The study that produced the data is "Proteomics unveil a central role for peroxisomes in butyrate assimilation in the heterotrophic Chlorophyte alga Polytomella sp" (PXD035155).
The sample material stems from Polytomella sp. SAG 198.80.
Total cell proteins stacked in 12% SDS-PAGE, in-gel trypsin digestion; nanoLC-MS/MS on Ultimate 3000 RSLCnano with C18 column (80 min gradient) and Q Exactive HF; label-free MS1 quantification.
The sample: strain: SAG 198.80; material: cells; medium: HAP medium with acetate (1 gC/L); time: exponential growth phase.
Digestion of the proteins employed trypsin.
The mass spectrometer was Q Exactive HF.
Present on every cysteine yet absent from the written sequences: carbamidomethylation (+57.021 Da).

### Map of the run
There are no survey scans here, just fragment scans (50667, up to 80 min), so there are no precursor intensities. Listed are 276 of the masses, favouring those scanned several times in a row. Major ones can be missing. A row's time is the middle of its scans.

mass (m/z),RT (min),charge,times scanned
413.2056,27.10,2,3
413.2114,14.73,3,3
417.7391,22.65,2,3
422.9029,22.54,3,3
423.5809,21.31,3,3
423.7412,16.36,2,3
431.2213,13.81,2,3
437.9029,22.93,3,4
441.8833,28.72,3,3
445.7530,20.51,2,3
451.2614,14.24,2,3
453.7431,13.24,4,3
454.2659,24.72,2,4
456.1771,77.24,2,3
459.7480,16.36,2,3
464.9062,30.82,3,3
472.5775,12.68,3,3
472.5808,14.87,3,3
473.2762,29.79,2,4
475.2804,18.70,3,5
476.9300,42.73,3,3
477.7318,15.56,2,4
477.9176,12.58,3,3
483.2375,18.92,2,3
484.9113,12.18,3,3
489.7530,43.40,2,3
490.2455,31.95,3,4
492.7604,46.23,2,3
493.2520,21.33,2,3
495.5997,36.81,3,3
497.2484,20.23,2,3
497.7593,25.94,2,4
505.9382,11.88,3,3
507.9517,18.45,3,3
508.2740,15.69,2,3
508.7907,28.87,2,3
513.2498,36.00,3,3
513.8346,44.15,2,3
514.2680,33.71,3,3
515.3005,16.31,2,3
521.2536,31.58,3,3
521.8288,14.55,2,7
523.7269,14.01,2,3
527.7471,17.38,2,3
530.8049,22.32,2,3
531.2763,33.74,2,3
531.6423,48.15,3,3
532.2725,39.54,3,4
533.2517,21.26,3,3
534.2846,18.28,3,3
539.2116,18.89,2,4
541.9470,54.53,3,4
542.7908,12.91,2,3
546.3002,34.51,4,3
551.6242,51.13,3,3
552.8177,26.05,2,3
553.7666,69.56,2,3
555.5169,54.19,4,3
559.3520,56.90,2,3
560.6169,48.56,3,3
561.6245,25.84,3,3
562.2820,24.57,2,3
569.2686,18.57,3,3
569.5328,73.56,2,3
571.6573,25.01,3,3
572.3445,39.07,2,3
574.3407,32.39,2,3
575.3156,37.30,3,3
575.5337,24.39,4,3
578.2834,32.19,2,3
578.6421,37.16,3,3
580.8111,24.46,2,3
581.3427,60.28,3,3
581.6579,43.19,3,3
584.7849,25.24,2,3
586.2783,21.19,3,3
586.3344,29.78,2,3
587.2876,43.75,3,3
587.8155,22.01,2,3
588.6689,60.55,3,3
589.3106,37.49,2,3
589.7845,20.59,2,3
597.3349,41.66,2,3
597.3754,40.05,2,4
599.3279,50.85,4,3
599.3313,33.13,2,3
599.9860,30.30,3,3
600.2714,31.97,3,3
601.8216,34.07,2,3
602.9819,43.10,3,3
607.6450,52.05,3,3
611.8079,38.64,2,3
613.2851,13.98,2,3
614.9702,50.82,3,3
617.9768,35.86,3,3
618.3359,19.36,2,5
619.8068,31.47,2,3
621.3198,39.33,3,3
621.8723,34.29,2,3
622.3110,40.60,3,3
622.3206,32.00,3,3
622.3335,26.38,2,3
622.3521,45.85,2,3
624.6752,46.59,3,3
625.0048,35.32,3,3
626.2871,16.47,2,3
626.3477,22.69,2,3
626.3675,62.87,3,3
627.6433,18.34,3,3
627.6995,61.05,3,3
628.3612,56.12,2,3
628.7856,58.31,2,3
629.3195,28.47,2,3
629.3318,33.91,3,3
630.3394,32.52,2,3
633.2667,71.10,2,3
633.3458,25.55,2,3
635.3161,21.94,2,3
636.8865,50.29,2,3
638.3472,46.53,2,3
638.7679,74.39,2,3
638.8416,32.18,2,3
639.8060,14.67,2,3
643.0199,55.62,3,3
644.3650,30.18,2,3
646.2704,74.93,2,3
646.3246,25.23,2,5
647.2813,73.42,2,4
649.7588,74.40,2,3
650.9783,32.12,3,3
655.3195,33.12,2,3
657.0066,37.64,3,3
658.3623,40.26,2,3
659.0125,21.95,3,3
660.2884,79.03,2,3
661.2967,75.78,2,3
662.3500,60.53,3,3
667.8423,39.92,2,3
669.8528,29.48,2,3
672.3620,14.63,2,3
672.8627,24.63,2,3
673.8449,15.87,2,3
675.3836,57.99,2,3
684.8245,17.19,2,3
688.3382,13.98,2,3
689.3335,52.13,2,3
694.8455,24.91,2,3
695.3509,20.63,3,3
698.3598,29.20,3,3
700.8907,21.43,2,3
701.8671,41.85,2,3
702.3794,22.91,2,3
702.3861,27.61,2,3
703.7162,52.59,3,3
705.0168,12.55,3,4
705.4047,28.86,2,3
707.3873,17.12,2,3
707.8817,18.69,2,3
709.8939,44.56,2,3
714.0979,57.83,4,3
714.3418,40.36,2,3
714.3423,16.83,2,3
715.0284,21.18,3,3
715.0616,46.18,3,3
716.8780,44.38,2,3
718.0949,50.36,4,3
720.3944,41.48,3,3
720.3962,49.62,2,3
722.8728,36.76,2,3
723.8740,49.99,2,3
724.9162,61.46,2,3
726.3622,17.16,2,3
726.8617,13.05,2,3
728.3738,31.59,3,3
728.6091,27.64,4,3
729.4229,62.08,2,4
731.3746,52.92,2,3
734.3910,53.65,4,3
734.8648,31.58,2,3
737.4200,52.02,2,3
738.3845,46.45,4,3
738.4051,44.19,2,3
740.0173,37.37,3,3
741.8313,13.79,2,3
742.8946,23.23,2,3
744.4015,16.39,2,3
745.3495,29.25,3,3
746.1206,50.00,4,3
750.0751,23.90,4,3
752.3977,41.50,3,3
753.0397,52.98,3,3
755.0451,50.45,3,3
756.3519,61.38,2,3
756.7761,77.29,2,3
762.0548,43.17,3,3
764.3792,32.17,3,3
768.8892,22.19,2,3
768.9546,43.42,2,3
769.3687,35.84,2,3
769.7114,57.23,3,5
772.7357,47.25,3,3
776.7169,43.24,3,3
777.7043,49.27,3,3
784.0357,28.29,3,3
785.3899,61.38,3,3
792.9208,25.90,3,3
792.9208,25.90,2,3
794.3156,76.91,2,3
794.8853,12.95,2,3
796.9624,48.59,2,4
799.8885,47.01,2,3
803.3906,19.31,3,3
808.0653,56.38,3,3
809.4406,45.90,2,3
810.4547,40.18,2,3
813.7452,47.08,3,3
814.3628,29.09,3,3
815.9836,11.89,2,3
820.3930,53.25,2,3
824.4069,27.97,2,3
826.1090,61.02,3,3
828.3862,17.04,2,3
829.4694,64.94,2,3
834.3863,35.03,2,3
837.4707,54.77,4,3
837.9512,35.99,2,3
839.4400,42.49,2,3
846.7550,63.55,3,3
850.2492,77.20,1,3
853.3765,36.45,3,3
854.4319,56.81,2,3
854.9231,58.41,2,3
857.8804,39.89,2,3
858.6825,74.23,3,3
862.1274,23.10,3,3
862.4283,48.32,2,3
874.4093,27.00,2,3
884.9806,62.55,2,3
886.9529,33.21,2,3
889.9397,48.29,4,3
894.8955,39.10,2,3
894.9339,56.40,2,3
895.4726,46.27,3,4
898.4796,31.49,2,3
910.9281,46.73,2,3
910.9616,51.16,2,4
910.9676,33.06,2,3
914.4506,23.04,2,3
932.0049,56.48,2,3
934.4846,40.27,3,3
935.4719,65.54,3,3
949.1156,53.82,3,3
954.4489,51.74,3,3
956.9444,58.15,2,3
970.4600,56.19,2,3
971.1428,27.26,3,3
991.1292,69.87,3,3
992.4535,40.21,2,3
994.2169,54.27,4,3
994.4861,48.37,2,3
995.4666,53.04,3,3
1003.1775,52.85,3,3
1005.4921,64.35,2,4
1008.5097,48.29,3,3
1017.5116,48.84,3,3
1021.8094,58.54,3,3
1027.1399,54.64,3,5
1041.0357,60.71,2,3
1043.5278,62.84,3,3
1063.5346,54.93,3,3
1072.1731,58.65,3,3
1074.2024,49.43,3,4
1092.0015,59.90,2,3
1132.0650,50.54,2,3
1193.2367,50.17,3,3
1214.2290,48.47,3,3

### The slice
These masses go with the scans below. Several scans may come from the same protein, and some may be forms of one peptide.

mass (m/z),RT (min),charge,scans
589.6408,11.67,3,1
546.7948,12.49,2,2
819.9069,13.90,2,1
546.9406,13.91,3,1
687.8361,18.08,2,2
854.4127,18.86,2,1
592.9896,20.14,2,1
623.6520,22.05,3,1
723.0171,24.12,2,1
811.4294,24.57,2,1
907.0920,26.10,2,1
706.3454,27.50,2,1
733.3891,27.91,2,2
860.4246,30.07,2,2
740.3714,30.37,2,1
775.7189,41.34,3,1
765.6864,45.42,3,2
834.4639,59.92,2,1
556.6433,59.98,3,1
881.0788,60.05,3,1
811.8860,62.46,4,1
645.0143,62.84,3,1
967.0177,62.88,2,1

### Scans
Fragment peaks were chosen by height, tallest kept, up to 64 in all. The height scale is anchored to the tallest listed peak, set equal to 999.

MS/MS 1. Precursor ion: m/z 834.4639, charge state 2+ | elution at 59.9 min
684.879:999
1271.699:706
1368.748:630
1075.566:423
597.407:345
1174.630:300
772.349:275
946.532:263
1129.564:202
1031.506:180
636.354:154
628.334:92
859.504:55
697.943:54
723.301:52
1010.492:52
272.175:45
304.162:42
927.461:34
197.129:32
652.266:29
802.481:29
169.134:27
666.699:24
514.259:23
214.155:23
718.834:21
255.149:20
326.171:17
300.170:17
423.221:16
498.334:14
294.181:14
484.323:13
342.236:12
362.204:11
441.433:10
Fragment matches: {"y3 +PLI": 342.24, "y4 +R": 498.33, "y5 +V": 597.41, "y7 +FD": 859.50, "y8 +S": 946.53, "y9 +E": 1075.57, "y10 +V": 1174.63, "y11 +P": 1271.70, "y11 2+": 636.35, "y12 +P": 1368.75, "y12 2+": 684.88, "b2 +WL": 300.17, "a2": 272.18, "int(PV-CO)": 169.13, "int(PV)": 197.13, "int(PPV)": 294.18, "int(PVE)": 326.17, "int(PPVE)": 423.22}
Call: WLPPVESFDVRPLI, 99%

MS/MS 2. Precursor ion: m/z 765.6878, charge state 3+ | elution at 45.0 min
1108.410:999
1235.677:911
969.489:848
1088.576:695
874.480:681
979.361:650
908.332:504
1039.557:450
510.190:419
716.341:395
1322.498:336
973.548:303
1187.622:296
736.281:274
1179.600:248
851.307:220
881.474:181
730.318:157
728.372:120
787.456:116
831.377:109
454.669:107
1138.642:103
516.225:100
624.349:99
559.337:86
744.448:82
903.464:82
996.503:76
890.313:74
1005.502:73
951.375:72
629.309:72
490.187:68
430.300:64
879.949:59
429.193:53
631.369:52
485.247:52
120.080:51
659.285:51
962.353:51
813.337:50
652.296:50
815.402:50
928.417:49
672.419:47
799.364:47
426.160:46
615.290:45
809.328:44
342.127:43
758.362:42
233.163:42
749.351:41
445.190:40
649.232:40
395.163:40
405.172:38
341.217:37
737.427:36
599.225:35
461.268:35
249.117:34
Fragment matches: {"y4": 430.30, "y5 +E": 559.34, "y6 +I": 672.42, "y7 +D": 787.46, "y8 +S": 874.48, "y9 +V": 973.55, "y10 +D": 1088.58, "y11 +V": 1187.62, "b3 +HQE": 395.16, "b4 +D": 510.19, "b6 +PE": 736.28, "b7 +D": 851.31, "b7 2+": 426.16, "b8 +G": 908.33, "b8 2+": 454.67, "b9 +A": 979.36, "b9 2+": 490.19, "b10 +E": 1108.41, "b12 +VD": 1322.50, "b8-H2O": 890.31, "b9-NH3": 962.35, "a9": 951.38, "int(EDP)": 342.13, "int(DIEA)": 429.19, "int(SDIE)": 445.19, "int(PEDGAE)": 599.23}
Call: HQEDPEDGAEVDVSDIEALVK, 99%

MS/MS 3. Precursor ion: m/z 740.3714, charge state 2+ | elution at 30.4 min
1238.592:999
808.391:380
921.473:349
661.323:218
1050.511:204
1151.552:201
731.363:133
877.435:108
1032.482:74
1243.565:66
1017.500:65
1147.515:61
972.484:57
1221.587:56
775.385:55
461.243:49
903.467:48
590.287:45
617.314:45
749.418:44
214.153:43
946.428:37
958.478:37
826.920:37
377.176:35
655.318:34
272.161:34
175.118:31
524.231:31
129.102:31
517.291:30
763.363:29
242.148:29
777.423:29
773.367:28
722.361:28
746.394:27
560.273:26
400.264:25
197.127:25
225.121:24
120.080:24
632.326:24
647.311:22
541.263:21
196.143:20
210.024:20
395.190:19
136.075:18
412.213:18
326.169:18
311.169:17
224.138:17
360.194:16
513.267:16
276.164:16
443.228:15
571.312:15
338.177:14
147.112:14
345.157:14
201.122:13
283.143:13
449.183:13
Fragment matches: {"y1 +R": 175.12, "y3 +AN": 360.19, "y4 +T": 461.24, "y5 +E": 590.29, "y6 +A": 661.32, "y7 +F": 808.39, "y8 +L": 921.47, "y9 +E": 1050.51, "y10 +T": 1151.55, "y11 +S": 1238.59, "b2 +QL": 242.15, "y4-H2O": 443.23, "y8-H2O": 903.47, "b2-H2O": 224.14, "b2-NH3": 225.12, "b3-H2O": 311.17, "b4-H2O": 412.21, "b5-H2O": 541.26, "b6-NH3": 655.32, "a2": 214.15, "parent-H2O 2+": 731.36, "int(LS)": 201.12, "imm. F": 120.08}
Call: QLSTELFAETANR, 99%

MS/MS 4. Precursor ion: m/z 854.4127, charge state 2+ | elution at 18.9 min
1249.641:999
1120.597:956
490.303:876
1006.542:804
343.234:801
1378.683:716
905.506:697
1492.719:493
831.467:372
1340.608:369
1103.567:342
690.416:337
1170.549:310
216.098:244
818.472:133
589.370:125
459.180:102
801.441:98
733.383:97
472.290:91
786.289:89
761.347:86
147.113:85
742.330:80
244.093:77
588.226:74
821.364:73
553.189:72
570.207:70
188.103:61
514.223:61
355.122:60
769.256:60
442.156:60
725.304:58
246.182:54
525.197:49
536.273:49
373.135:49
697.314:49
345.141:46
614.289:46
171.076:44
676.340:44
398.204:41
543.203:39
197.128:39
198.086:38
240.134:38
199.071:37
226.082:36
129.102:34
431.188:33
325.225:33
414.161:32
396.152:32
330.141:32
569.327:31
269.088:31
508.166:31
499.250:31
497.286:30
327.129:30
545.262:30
Fragment matches: {"y1 +K": 147.11, "y2 +V": 246.18, "y3 +P": 343.23, "y4 +F": 490.30, "y5 +V": 589.37, "y6 +T": 690.42, "y7 +Q": 818.47, "y8 +S": 905.51, "y10 +NT": 1120.60, "y11 +E": 1249.64, "y12 +E": 1378.68, "y13 +N": 1492.72, "b2 +NT": 216.10, "b3 +N": 330.14, "b4 +E": 459.18, "b5 +E": 588.23, "y1-H2O": 129.10, "y3-H2O": 325.23, "y4-H2O": 472.29, "y7-NH3": 801.44, "y10-NH3": 1103.57, "b2-H2O": 198.09, "b2-NH3": 199.07, "b4-NH3": 442.16, "b5-H2O": 570.21, "b7-NH3": 786.29, "a2": 188.10, "a4": 431.19, "int(PV)": 197.13, "int(NE-H2O)": 226.08, "int(NE)": 244.09, "int(TNE-H2O)": 327.13, "int(TNE)": 345.14, "int(NEE-H2O)": 355.12, "int(NEE)": 373.14}
Call: NTNEENTSQTVFPVK, 99%

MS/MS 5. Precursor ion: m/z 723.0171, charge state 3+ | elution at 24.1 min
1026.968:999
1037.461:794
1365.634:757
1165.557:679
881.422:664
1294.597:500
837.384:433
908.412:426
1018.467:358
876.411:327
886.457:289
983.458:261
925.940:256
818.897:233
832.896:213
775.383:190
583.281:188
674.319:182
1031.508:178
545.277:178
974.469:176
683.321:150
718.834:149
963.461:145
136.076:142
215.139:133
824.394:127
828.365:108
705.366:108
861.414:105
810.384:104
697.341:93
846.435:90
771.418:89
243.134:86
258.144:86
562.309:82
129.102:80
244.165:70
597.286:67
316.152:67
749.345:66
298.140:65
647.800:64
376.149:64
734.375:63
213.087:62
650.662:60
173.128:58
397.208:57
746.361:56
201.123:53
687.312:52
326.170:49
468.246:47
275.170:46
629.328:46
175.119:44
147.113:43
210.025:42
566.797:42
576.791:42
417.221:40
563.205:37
Fragment matches: {"y1 +R": 175.12, "y3 +NQ": 417.22, "y4 +Q": 545.28, "y5 +E": 674.32, "y6 +Y": 837.38, "y7 +A": 908.41, "y8 +E": 1037.46, "y9 +K": 1165.56, "y9 2+": 583.28, "y10 +E": 1294.60, "y10 2+": 647.80, "y11 +A": 1365.63, "y11 2+": 683.32, "y12 2+ +A": 718.83, "y13 2+ +L": 775.38, "y14 2+ +D": 832.90, "y15 2+ +P": 881.42, "b2 +EL": 243.13, "a2": 215.14, "int(PD)": 213.09, "int(EK)": 258.14, "int(PDL)": 326.17, "int(YPD)": 376.15, "int(PDLA)": 397.21, "int(PDLAA)": 468.25, "int(PDLAAE)": 597.29, "imm. Y": 136.08}
Call: ELYPDLAAEKEAYEQNQR, 99%

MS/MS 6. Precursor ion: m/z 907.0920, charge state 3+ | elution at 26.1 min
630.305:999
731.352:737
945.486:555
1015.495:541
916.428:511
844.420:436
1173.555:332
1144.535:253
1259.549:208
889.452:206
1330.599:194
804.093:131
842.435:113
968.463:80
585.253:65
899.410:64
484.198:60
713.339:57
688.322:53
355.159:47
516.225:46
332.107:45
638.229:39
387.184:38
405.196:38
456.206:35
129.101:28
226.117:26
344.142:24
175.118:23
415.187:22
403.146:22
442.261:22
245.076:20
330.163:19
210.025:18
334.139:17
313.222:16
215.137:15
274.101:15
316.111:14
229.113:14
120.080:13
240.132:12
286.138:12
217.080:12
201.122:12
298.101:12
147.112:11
Fragment matches: {"y1 +K": 147.11, "y3 +EE": 405.20, "y5 +PQ": 630.31, "y6 +T": 731.35, "y7 +L": 844.42, "y8 +T": 945.49, "b3 +KIA": 313.22, "b4 +E": 442.26, "b9": 916.43, "b10 +V": 1015.50, "b11 +E": 1144.54, "b12 +D": 1259.55, "b13 +A": 1330.60, "y1-H2O": 129.10, "y3-H2O": 387.18, "y4-NH3": 516.23, "b7-NH3": 713.34, "b9-NH3": 899.41, "int(LT)": 215.14, "int(ES)": 217.08, "int(PQ)": 226.12, "int(ED)": 245.08, "int(SDA)": 274.10, "int(DAV)": 286.14, "int(EDA-H2O)": 298.10, "int(EDA)": 316.11, "int(DLT)": 330.16, "int(SED)": 332.11, "int(VED)": 344.14, "int(PQE)": 355.16, "int(EDAS)": 403.15, "int(TPQE)": 456.21, "int(PQEE)": 484.20}
Call: KIAESNSDAVEDASEDLTLTPQEEK, 90%

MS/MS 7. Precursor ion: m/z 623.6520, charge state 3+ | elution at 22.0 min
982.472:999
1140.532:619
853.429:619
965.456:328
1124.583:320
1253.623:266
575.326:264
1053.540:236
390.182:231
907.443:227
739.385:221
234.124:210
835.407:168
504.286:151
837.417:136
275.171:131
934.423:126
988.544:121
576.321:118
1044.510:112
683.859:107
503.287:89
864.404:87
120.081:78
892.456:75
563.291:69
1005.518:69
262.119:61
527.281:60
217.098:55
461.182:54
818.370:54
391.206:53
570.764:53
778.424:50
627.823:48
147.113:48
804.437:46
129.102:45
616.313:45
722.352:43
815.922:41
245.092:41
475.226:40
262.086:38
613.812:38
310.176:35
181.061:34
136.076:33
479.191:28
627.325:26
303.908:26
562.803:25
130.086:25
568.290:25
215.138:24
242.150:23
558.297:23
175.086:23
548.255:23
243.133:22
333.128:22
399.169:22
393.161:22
Fragment matches: {"y1 +K": 147.11, "y10": 1053.54, "y10 2+": 527.28, "y11 +A": 1124.58, "y11 2+": 562.80, "y12 +E": 1253.62, "y12 2+": 627.33, "y13 2+ +L": 683.86, "y16 2+ +GAI": 804.44, "b2 +NM[+15.9949]": 262.09, "b6": 616.31, "y1-H2O": 129.10, "y1-NH3": 130.09, "imm. Y": 136.08}
Call: NM[+15.9949]GAILEASGASYKDVVK, 90%

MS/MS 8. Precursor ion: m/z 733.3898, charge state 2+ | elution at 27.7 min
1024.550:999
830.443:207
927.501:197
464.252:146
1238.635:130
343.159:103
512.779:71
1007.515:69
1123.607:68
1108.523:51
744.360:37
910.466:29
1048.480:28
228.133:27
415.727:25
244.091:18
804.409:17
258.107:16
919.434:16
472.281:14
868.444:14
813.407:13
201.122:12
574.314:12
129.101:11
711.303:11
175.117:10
Fragment matches: {"y1 +R": 175.12, "y4 +PSI": 472.28, "y8": 830.44, "y8 2+": 415.73, "y9 +P": 927.50, "y9 2+": 464.25, "y10 +P": 1024.55, "y10 2+": 512.78, "y12 +DV": 1238.64, "b2 +VQ": 228.13, "b3 +D": 343.16, "y9-NH3": 910.47, "y10-NH3": 1007.52, "int(SI)": 201.12, "int(QD)": 244.09}
Call: VQDVPPPGGFPSIR, 99%

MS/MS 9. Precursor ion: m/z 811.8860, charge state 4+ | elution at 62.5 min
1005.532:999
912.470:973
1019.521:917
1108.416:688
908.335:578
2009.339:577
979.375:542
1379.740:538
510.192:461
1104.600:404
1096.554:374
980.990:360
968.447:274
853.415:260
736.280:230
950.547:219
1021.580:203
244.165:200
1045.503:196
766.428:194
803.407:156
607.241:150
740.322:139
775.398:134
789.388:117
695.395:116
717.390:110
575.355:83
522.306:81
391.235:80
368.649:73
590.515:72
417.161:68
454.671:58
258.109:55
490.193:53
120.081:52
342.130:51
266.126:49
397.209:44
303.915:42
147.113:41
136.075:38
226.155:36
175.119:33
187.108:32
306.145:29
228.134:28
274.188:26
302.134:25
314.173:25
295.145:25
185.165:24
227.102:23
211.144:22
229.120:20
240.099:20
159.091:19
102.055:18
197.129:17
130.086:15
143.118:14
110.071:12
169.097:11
Against scan 2, this peptide measures about 949.47 Da heavier. Shared peaks include scan 2's b4, b6, b8, b8 2+, b9, b9 2+ and b10.
Fragment matches: {"y1 +K": 147.11, "y2 +P": 244.17, "y3 +F": 391.24, "y5 +IA": 575.36, "y9": 1096.55, "y12 +ALV": 1379.74, "y16 2+": 912.47, "y18 2+ +DV": 1019.52, "b2 +HQ": 266.13, "b4 +ED": 510.19, "b5 +P": 607.24, "b6 +E": 736.28, "b6 2+": 368.65, "b8 +DG": 908.34, "b8 2+": 454.67, "b9 +A": 979.38, "b9 2+": 490.19, "b10 +E": 1108.42, "y1-NH3": 130.09, "y2-H2O": 226.16, "b7-H2O 2+": 417.16, "int(VS-H2O)": 169.10, "int(VS)": 187.11, "int(PE)": 227.10, "int(EV)": 229.12, "int(QE-H2O)": 240.10, "int(QE)": 258.11, "int(DVS)": 302.13, "int(VDV)": 314.17, "int(EDP)": 342.13, "imm. E": 102.06, "imm. H": 110.07, "imm. F": 120.08, "imm. Y": 136.08}
Call: HQEDPEDGAEVDVSDIEALVKDYDIAFPK, 99%

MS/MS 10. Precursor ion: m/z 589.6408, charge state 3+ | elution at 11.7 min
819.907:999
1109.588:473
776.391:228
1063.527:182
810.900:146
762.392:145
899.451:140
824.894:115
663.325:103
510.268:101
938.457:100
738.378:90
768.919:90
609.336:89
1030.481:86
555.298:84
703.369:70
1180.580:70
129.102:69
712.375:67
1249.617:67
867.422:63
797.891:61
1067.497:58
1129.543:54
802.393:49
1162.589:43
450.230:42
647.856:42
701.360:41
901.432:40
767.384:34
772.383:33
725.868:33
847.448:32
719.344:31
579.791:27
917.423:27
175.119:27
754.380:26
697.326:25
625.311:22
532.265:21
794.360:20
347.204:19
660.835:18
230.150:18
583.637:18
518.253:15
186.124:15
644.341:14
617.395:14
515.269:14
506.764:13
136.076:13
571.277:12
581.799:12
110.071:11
Fragment matches: {"y1 +R": 175.12, "y3 +TA": 347.20, "y4 +Y": 510.27, "y5 +V": 609.34, "y6 +E": 738.38, "y7 +E": 867.42, "y8 +A": 938.46, "y9 +E": 1067.50, "y10 +L": 1180.58, "y12 2+ +NR": 725.87, "y13 2+ +T": 776.39, "y14 2+ +S": 819.91, "b9 2+": 515.27, "b10 2+ +E": 579.79, "y13-H2O 2+": 767.38, "y14-H2O 2+": 810.90, "b10-NH3 2+": 571.28, "parent-H2O 3+": 583.64, "imm. Y": 136.08}
Call: KSTNRLEAEEVYTAR, 99%
Probable second peptide in the scan: ISENASVSEDDKASALK, 3+, precursor 588.63. Ions: y6 617.40, y8 847.45, b9 917.42, y10 1063.53, y11 1162.59

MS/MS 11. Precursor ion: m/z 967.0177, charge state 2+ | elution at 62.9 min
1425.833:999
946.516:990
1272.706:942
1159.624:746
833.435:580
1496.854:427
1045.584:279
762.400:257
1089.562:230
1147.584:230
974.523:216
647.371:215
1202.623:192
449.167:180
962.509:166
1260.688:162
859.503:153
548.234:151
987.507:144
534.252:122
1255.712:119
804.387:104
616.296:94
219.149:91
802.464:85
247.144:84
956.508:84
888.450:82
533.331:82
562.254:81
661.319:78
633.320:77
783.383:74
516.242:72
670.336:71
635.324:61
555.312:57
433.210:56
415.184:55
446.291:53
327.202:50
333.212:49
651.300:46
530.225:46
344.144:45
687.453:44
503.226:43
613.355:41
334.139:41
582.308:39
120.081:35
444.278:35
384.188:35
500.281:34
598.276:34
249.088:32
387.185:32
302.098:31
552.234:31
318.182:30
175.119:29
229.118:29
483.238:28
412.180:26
Fragment matches: {"y3 +SVK": 333.21, "y4 +L": 446.29, "y5 +S": 533.33, "y6 +N": 647.37, "y7 +D": 762.40, "y8 +A": 833.44, "y9 +L": 946.52, "y10 +V": 1045.58, "y11 +N": 1159.62, "y12 +L": 1272.71, "b2 +VF": 247.14, "b3 +A": 318.18, "b4 +D": 433.21, "b5 +D": 548.23, "b6 +I": 661.32, "b8 +LN": 888.45, "b9 +V": 987.51, "y12-NH3": 1255.71, "b5-H2O": 530.23, "a2": 219.15, "a6": 633.32, "int(DI)": 229.12, "int(ADD)": 302.10, "int(LNV)": 327.20, "int(FAD)": 334.14, "int(DDI)": 344.14, "int(ADDI)": 415.18, "int(FADD)": 449.17, "imm. F": 120.08}
Call: VFADDILNVLADNSLSVK, 99%

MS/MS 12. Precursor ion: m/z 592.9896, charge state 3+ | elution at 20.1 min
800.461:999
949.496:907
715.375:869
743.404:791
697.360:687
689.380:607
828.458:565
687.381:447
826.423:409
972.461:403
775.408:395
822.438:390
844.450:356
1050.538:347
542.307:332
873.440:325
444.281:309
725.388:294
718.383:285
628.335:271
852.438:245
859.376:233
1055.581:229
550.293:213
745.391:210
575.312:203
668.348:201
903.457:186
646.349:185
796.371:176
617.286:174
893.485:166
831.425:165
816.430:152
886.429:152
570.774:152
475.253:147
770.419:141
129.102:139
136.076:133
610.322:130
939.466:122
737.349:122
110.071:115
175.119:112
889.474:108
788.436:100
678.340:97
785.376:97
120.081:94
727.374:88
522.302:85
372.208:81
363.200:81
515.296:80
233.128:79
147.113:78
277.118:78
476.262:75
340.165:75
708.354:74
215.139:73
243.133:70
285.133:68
Fragment matches: {"y1 +K": 147.11, "y4 +PSI": 444.28, "y7 +SSA": 689.38, "y8 +Y": 852.44, "y9 +P": 949.50, "y9 2+": 475.25, "y11 2+ +SI": 575.31, "b6": 628.34, "b7 +S": 715.38, "b8 +I": 828.46, "y1-H2O": 129.10, "y15-H2O 2+": 745.39, "b3-H2O 2+": 175.12, "b6-H2O": 610.32, "b7-H2O": 697.36, "a7": 687.38, "a8": 800.46, "imm. Y": 136.08}
Call: RLPSSSSIPYSSAPSIK, 90%

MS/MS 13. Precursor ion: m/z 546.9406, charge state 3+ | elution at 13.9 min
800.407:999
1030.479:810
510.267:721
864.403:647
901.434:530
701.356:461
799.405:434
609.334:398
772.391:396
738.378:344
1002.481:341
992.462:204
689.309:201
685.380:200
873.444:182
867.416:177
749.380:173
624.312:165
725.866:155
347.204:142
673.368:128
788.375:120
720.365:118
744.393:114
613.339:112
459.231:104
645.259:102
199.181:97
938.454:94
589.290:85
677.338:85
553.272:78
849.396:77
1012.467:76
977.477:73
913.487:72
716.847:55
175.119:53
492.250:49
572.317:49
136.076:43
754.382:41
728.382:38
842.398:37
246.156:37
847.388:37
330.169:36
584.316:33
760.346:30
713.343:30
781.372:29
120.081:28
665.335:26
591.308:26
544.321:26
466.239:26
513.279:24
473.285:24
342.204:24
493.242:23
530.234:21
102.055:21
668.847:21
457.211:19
Against scan 10, the neutral mass is about 128.10 Da lighter. The peaks in common include scan 10's y1, y3, y4, y5, y6, y7, y8 and y12 2+.
Fragment matches: {"y1 +R": 175.12, "y2 +A": 246.16, "y3 +T": 347.20, "y4 +Y": 510.27, "y5 +V": 609.33, "y6 +E": 738.38, "y7 +E": 867.42, "y8 +A": 938.45, "y11 2+ +RLE": 668.85, "y12 2+ +N": 725.87, "b4": 459.23, "b5 +L": 572.32, "b6 +E": 701.36, "b7 +A": 772.39, "b8 +E": 901.43, "b9 +E": 1030.48, "y4-H2O": 492.25, "y4-NH3": 493.24, "y6-H2O": 720.37, "b7-H2O": 754.38, "b9-H2O": 1012.47, "a5": 544.32, "a8": 873.44, "a9": 1002.48, "int(NRLE)": 513.28, "imm. E": 102.06, "imm. Y": 136.08}
Call: STNRLEAEEVYTAR, 99%

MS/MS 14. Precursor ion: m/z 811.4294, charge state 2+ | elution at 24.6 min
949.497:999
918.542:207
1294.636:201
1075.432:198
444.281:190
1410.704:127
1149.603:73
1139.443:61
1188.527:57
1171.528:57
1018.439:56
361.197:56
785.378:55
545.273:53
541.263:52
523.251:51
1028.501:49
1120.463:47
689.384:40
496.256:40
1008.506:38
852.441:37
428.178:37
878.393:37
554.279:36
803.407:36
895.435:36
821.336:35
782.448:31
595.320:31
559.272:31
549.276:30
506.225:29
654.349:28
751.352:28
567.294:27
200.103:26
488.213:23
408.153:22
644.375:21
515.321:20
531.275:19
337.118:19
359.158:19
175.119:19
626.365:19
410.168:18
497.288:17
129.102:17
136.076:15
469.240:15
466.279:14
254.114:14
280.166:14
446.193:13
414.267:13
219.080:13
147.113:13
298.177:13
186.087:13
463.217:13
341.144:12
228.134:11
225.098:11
Fragment matches: {"y1 +K": 147.11, "y4 +PSI": 444.28, "y5 +A": 515.32, "y7 +SS": 689.38, "y8 +Y": 852.44, "y9 +P": 949.50, "y11 +SI": 1149.60, "y14 +SSS": 1410.70, "b3 +LPS": 298.18, "b6 +SSS": 559.27, "y1-H2O": 129.10, "b3-H2O": 280.17, "b6-H2O": 541.26, "b7-H2O": 654.35, "a6": 531.28, "int(PSSS)": 359.16, "int(PYSSA)": 506.23, "imm. Y": 136.08}
Call: LPSSSSIPYSSAPSIK selected as M+1, 99%

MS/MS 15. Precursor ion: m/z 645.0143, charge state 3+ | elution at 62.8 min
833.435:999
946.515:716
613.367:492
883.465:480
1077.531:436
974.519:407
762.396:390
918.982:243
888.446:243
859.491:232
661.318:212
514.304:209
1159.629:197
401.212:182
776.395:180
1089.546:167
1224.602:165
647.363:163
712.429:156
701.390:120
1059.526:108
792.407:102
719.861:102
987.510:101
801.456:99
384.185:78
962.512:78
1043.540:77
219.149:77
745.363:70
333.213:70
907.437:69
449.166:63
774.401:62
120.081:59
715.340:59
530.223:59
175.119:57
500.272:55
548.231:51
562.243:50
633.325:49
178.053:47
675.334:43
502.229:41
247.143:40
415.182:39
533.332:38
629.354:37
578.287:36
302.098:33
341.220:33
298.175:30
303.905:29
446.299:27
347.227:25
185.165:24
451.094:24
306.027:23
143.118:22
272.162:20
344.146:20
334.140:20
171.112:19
The same neutral mass as scan 11, in a different charge state and at about the same time. Shared peaks include scan 11's y3, y4, y5, y6, y7, y8, y9 and y11.
Fragment matches: {"y3 +SVK": 333.21, "y4 +L": 446.30, "y5 +S": 533.33, "y6 +N": 647.36, "y7 +D": 762.40, "y8 +A": 833.44, "y9 +L": 946.52, "y11 +NV": 1159.63, "b2 +VF": 247.14, "b5 +ADD": 548.23, "b6 +I": 661.32, "b7 +L": 774.40, "b8 +N": 888.45, "b9 +V": 987.51, "y6-H2O": 629.35, "y7-NH3": 745.36, "b5-H2O": 530.22, "a2": 219.15, "a6": 633.33, "int(ADD)": 302.10, "int(FAD)": 334.14, "int(ILN)": 341.22, "int(DDI)": 344.15, "int(ADDI)": 415.18, "int(FADD)": 449.17, "imm. F": 120.08}
Call: VFADDILNVLADNSLSVK, 99%

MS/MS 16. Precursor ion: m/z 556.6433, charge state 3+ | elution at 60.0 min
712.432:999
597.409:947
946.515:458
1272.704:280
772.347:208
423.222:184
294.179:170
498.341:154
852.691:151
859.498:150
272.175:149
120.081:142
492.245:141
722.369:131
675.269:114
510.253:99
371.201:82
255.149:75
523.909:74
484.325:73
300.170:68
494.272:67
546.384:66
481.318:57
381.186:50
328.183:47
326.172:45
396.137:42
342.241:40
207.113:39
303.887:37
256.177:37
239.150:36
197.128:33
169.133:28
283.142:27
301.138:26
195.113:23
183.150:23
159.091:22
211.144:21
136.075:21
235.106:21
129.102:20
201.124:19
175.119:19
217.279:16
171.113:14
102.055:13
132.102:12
Same neutral mass as scan 1, in a different charge state and at about the same time. Recurring here: that scan's b2, y3, y4, y5 and y7.
Fragment matches: {"y1 +I": 132.10, "y3 +PL": 342.24, "y4 +R": 498.34, "y5 +V": 597.41, "y6 +D": 712.43, "y7 +F": 859.50, "b2 +WL": 300.17, "b4 +PP": 494.27, "y4-NH3": 481.32, "a2": 272.18, "int(PV-CO)": 169.13, "int(LP-CO)": 183.15, "int(PP)": 195.11, "int(PV)": 197.13, "int(SF-CO)": 207.11, "int(LP)": 211.14, "int(SF)": 235.11, "int(VR)": 256.18, "int(PPV)": 294.18, "int(PVE)": 326.17, "int(DVR)": 371.20, "int(PPVE)": 423.22, "int(PPVES)": 510.25, "imm. E": 102.06, "imm. F": 120.08, "imm. W": 159.09}
Call: WLPPVESFDVRPLI, 99%

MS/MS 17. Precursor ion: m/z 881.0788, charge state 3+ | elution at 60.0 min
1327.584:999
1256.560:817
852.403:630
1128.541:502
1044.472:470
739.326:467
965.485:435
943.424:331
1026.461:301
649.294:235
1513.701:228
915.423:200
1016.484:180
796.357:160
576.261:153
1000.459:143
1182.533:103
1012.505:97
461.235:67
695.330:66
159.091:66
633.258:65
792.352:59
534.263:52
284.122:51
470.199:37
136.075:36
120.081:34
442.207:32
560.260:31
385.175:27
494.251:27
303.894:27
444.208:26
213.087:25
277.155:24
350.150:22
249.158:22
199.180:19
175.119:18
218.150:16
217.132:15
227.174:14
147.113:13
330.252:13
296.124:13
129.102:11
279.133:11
Fragment matches: {"y1 +K": 147.11, "y2 +A": 218.15, "y4 +NE": 461.24, "y5 +D": 576.26, "y6 +Y": 739.33, "y7 +L": 852.40, "y8 +I": 965.49, "y9 +Y": 1128.54, "b4": 534.26, "b5 +D": 649.29, "b6 +F": 796.36, "b7 +F": 943.42, "b8 +T": 1044.47, "b10 +PD": 1256.56, "b11 +A": 1327.58, "b12 +W": 1513.70, "y1-H2O": 129.10, "y4-NH3": 444.21, "b2-NH3 2+": 120.08, "b8-H2O": 1026.46, "a8": 1016.48, "int(IL-CO)": 199.18, "int(PD)": 213.09, "int(IL)": 227.17, "int(YI-CO)": 249.16, "int(YI)": 277.16, "int(PDA)": 284.12, "int(WY)": 350.15, "int(PDAW)": 470.20, "imm. Y": 136.08, "imm. W": 159.09}
Call: VRYDDFFTPDAWYILYDNEAK, 99%

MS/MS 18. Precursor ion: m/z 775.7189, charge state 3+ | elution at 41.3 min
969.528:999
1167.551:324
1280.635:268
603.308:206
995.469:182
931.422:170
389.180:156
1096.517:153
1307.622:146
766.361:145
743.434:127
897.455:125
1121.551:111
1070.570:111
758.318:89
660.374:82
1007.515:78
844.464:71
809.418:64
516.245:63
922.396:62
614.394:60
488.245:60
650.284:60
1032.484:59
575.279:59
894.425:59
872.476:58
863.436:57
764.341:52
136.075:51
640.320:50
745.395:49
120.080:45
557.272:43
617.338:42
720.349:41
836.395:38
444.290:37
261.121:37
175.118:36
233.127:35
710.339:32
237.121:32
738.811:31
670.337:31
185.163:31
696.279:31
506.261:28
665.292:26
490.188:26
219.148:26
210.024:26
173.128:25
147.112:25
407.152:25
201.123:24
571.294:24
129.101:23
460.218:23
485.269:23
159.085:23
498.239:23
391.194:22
Fragment matches: {"y1 +R": 175.12, "y4 +VVA": 444.29, "y6 +AV": 614.39, "y7 +E": 743.43, "y8 +E": 872.48, "y9 +P": 969.53, "y9 2+": 485.27, "y10 +T": 1070.57, "b6-H2O": 650.28, "imm. F": 120.08, "imm. Y": 136.08}
Call: AANTFYLVNCTTPEEAVVVAR, 90%

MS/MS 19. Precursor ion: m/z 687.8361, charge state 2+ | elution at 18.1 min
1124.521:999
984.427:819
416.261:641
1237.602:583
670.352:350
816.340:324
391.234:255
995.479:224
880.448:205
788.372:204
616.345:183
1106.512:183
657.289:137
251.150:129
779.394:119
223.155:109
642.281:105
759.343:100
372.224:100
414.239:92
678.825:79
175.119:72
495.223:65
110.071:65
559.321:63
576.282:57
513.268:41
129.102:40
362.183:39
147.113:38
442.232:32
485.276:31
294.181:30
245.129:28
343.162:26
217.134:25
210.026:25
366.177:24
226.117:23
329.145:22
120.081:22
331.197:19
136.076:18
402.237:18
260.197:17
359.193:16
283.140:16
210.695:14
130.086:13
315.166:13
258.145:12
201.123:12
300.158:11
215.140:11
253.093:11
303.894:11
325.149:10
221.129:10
Fragment matches: {"y1 +K": 147.11, "y2 +F": 294.18, "y3 +P": 391.23, "y5 +PA": 559.32, "y6 +G": 616.35, "y7 +Y": 779.39, "y8 +T": 880.45, "y9 +D": 995.48, "y10 +E": 1124.52, "y11 +L": 1237.60, "b2 +HL": 251.15, "b4 +ED": 495.22, "b6 +TY": 759.34, "b7 +G": 816.34, "b9 +PA": 984.43, "y1-H2O": 129.10, "y1-NH3": 130.09, "y6-NH3 2+": 300.16, "y10-H2O": 1106.51, "b3-H2O": 362.18, "a2": 223.16, "parent-H2O 2+": 678.83, "int(PF-CO)": 217.13, "int(GPA)": 226.12, "int(PF)": 245.13, "imm. H": 110.07, "imm. F": 120.08, "imm. Y": 136.08}
Call: HLEDTYGPAPFK, 99%

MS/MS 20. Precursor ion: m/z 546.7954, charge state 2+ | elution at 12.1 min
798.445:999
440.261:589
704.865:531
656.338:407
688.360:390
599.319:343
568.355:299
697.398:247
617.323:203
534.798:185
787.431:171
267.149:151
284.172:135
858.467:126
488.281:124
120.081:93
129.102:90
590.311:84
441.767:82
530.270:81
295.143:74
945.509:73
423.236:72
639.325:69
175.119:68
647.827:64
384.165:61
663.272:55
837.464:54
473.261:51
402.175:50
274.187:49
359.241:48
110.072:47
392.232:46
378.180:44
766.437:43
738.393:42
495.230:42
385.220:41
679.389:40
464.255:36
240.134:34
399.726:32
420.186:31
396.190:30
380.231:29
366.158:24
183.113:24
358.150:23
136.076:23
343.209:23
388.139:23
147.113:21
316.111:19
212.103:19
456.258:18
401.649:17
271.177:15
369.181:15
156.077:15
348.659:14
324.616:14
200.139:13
Fragment matches: {"y1 +R": 175.12, "y3 +PA": 343.21, "y4 +P": 440.26, "y5 +K": 568.36, "y6 +E": 697.40, "y7 +T": 798.45, "y7 2+": 399.73, "y8 +F": 945.51, "y8 2+": 473.26, "b2 +FF": 295.14, "b3 +T": 396.19, "y4-NH3": 423.24, "y6-H2O": 679.39, "y8-H2O 2+": 464.26, "b3-H2O": 378.18, "a2": 267.15, "imm. F": 120.08}
Call: FFTEKPPAR, 99%

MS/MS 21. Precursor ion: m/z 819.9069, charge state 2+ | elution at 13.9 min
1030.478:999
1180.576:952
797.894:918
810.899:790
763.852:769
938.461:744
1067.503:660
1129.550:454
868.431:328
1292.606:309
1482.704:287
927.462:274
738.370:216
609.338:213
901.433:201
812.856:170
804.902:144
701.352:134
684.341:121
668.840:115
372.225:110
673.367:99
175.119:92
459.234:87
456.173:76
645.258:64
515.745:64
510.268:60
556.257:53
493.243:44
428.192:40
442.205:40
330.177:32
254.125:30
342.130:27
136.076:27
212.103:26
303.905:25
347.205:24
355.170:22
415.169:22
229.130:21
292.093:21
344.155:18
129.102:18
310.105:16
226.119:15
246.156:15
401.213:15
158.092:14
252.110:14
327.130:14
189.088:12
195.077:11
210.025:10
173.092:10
The same neutral mass as scan 13, in a different charge state and at about the same time. The peaks in common include that scan's y1, y2, y3, y4, y5, y6, y8 and y11 2+.
Fragment matches: {"y1 +R": 175.12, "y2 +A": 246.16, "y3 +T": 347.21, "y4 +Y": 510.27, "y5 +V": 609.34, "y6 +E": 738.37, "y8 +AE": 938.46, "y9 +E": 1067.50, "y10 +L": 1180.58, "y11 2+ +R": 668.84, "b2 +ST": 189.09, "b4 +NR": 459.23, "b6 +LE": 701.35, "b8 +AE": 901.43, "b9 +E": 1030.48, "b9 2+": 515.75, "b10 +V": 1129.55, "b11 +Y": 1292.61, "y1-NH3": 158.09, "y2-NH3": 229.13, "y3-NH3": 330.18, "y4-NH3": 493.24, "b4-NH3": 442.21, "b6-NH3": 684.34, "a6": 673.37, "parent-H2O 2+": 810.90, "int(TA)": 173.09, "imm. Y": 136.08}
Call: STNRLEAEEVYTAR, 99%

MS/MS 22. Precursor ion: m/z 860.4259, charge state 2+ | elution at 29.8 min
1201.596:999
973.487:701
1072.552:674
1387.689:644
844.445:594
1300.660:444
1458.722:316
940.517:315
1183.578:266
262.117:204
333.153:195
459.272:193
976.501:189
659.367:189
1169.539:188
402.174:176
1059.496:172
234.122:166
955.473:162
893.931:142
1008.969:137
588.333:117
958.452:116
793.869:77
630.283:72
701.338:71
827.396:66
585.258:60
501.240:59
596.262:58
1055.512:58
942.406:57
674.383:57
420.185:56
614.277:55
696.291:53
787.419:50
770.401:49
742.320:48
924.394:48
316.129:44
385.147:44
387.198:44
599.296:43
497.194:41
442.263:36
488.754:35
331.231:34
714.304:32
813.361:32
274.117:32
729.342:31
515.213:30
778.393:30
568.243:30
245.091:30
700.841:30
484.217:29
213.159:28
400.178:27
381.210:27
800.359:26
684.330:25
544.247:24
Fragment matches: {"y3 +ALK": 331.23, "y5 +EQ": 588.33, "y6 +A": 659.37, "y7 +Q": 787.42, "y8 +G": 844.45, "y9 +E": 973.49, "y10 +V": 1072.55, "y11 +E": 1201.60, "y12 +V": 1300.66, "y13 +S": 1387.69, "y14 +A": 1458.72, "b2 +NF": 262.12, "b3 +A": 333.15, "b4 +S": 420.19, "y4-NH3": 442.26, "y7-NH3": 770.40, "y9-H2O": 955.47, "y11-H2O": 1183.58, "b2-NH3": 245.09, "b3-NH3": 316.13, "b4-H2O": 402.17, "b5-H2O": 501.24, "b6-H2O": 630.28, "b7-H2O": 729.34, "a2": 234.12, "int(AEQA)": 400.18}
Call: NFASVEVEGQAEQALK, 99%

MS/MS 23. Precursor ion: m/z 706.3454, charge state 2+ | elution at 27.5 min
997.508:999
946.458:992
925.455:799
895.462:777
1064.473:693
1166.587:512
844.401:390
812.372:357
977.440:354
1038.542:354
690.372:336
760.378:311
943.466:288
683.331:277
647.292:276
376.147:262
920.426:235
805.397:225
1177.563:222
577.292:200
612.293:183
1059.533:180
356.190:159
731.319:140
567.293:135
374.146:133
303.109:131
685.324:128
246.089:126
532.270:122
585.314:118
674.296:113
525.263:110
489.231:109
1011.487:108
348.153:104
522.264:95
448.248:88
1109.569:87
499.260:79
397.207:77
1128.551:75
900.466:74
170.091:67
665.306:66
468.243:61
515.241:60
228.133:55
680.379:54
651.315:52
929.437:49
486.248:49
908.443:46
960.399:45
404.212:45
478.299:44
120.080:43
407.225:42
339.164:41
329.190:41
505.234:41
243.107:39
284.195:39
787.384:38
Fragment matches: {"y3 +SYK": 397.21, "y4 +A": 468.24, "y5 +G": 525.26, "y6 +S": 612.29, "y7 +A": 683.33, "y8 +E": 812.37, "y9 +L": 925.46, "y10 +I": 1038.54, "y11 +A": 1109.57, "y12 +G": 1166.59, "b2 +NM": 246.09, "b3 +G": 303.11, "b4 +A": 374.15}
Call: NMGAILEASGASYK, 99%

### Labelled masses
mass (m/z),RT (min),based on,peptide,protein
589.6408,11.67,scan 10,KSTNRLEAEEVYTAR,NADH dehydrogenase [ubiquinone] 1 alpha subcomplex subunit 13 (A0A7S0UW27)
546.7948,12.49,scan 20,FFTEKPPAR,Uncharacterized protein (A0A7S0YI07)
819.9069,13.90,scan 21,STNRLEAEEVYTAR,NADH dehydrogenase [ubiquinone] 1 alpha subcomplex subunit 13 (A0A7S0UW27)
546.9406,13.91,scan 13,STNRLEAEEVYTAR,NADH dehydrogenase [ubiquinone] 1 alpha subcomplex subunit 13 (A0A7S0UW27)
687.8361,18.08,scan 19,HLEDTYGPAPFK,Uncharacterized protein (A0A7S0UR26)
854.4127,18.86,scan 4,NTNEENTSQTVFPVK,Uncharacterized protein (A0A7S0V208)
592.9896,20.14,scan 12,RLPSSSSIPYSSAPSIK,Helicase ATP-binding domain-containing protein (A0A7S0UZL5)
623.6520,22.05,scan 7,NM[+15.9949]GAILEASGASYKDVVK,Uncharacterized protein (A0A7S0YI07)
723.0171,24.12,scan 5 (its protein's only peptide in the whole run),ELYPDLAAEKEAYEQNQR,NFACT RNA-binding domain-containing protein (A0A7S0UUN2) (rests on one peptide)
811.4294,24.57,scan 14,LPSSSSIPYSSAPSIK selected as M+1,Helicase ATP-binding domain-containing protein (A0A7S0UZL5)
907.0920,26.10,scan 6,KIAESNSDAVEDASEDLTLTPQEEK,Uncharacterized protein (A0A7S0UR26)
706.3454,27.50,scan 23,NMGAILEASGASYK,Uncharacterized protein (A0A7S0YI07)
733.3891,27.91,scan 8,VQDVPPPGGFPSIR,NADH dehydrogenase [ubiquinone] 1 alpha subcomplex subunit 13 (A0A7S0UW27)
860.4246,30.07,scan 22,NFASVEVEGQAEQALK,Uncharacterized protein (A0A7S0YI07)
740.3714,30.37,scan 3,QLSTELFAETANR,Helicase ATP-binding domain-containing protein (A0A7S0UZL5)
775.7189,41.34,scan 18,AANTFYLVNCTTPEEAVVVAR,Uncharacterized protein (A0A7S0V208)
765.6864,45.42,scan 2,HQEDPEDGAEVDVSDIEALVK,Uncharacterized protein (A0A7S0V208)
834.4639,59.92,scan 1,WLPPVESFDVRPLI,NADH dehydrogenase [ubiquinone] 1 alpha subcomplex subunit 13 (A0A7S0UW27)
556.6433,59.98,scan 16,WLPPVESFDVRPLI,NADH dehydrogenase [ubiquinone] 1 alpha subcomplex subunit 13 (A0A7S0UW27)
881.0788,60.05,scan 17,VRYDDFFTPDAWYILYDNEAK,Uncharacterized protein (A0A7S0V208)
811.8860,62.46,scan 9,HQEDPEDGAEVDVSDIEALVKDYDIAFPK,Uncharacterized protein (A0A7S0V208)
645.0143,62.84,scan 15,VFADDILNVLADNSLSVK,Uncharacterized protein (A0A7S0V208)
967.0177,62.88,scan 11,VFADDILNVLADNSLSVK,Uncharacterized protein (A0A7S0V208)

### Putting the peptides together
- Scans 1, 8, 10, 13, 16 and 21: 4 peptides of NADH dehydrogenase [ubiquinone] 1 alpha subcomplex subunit 13 (PPAR00522_LOCUS5815, A0A7S0UW27, Polytomella parva). These scans cover residues 21-34, 68-82 and 129-142 of its 142 residues.
- Scans 2, 4, 9, 11, 15, 17 and 18: 6 peptides of Uncharacterized protein (PPAR00522_LOCUS11504, A0A7S0V208, Polytomella parva). These scans cover residues 43-57, 70-87, 91-111, 165-193 and 200-220 of its 238 residues.
- Scans 3, 12 and 14: 3 peptides of Helicase ATP-binding domain-containing protein (PPAR00522_LOCUS9761, A0A7S0UZL5, Polytomella parva). These scans cover residues 30-42 and 51-67 of its 336 residues.
- Scans 6 and 19: 2 peptides of Uncharacterized protein (PPAR00522_LOCUS2278, A0A7S0UR26, Polytomella parva). These scans cover residues 93-117 and 211-222 of its 225 residues.
- Scans 7, 20, 22 and 23: 4 peptides of Uncharacterized protein (PPAR00522_LOCUS7895, A0A7S0YI07, Polytomella parva). These scans cover residues 74-107 and 128-136 of its 159 residues.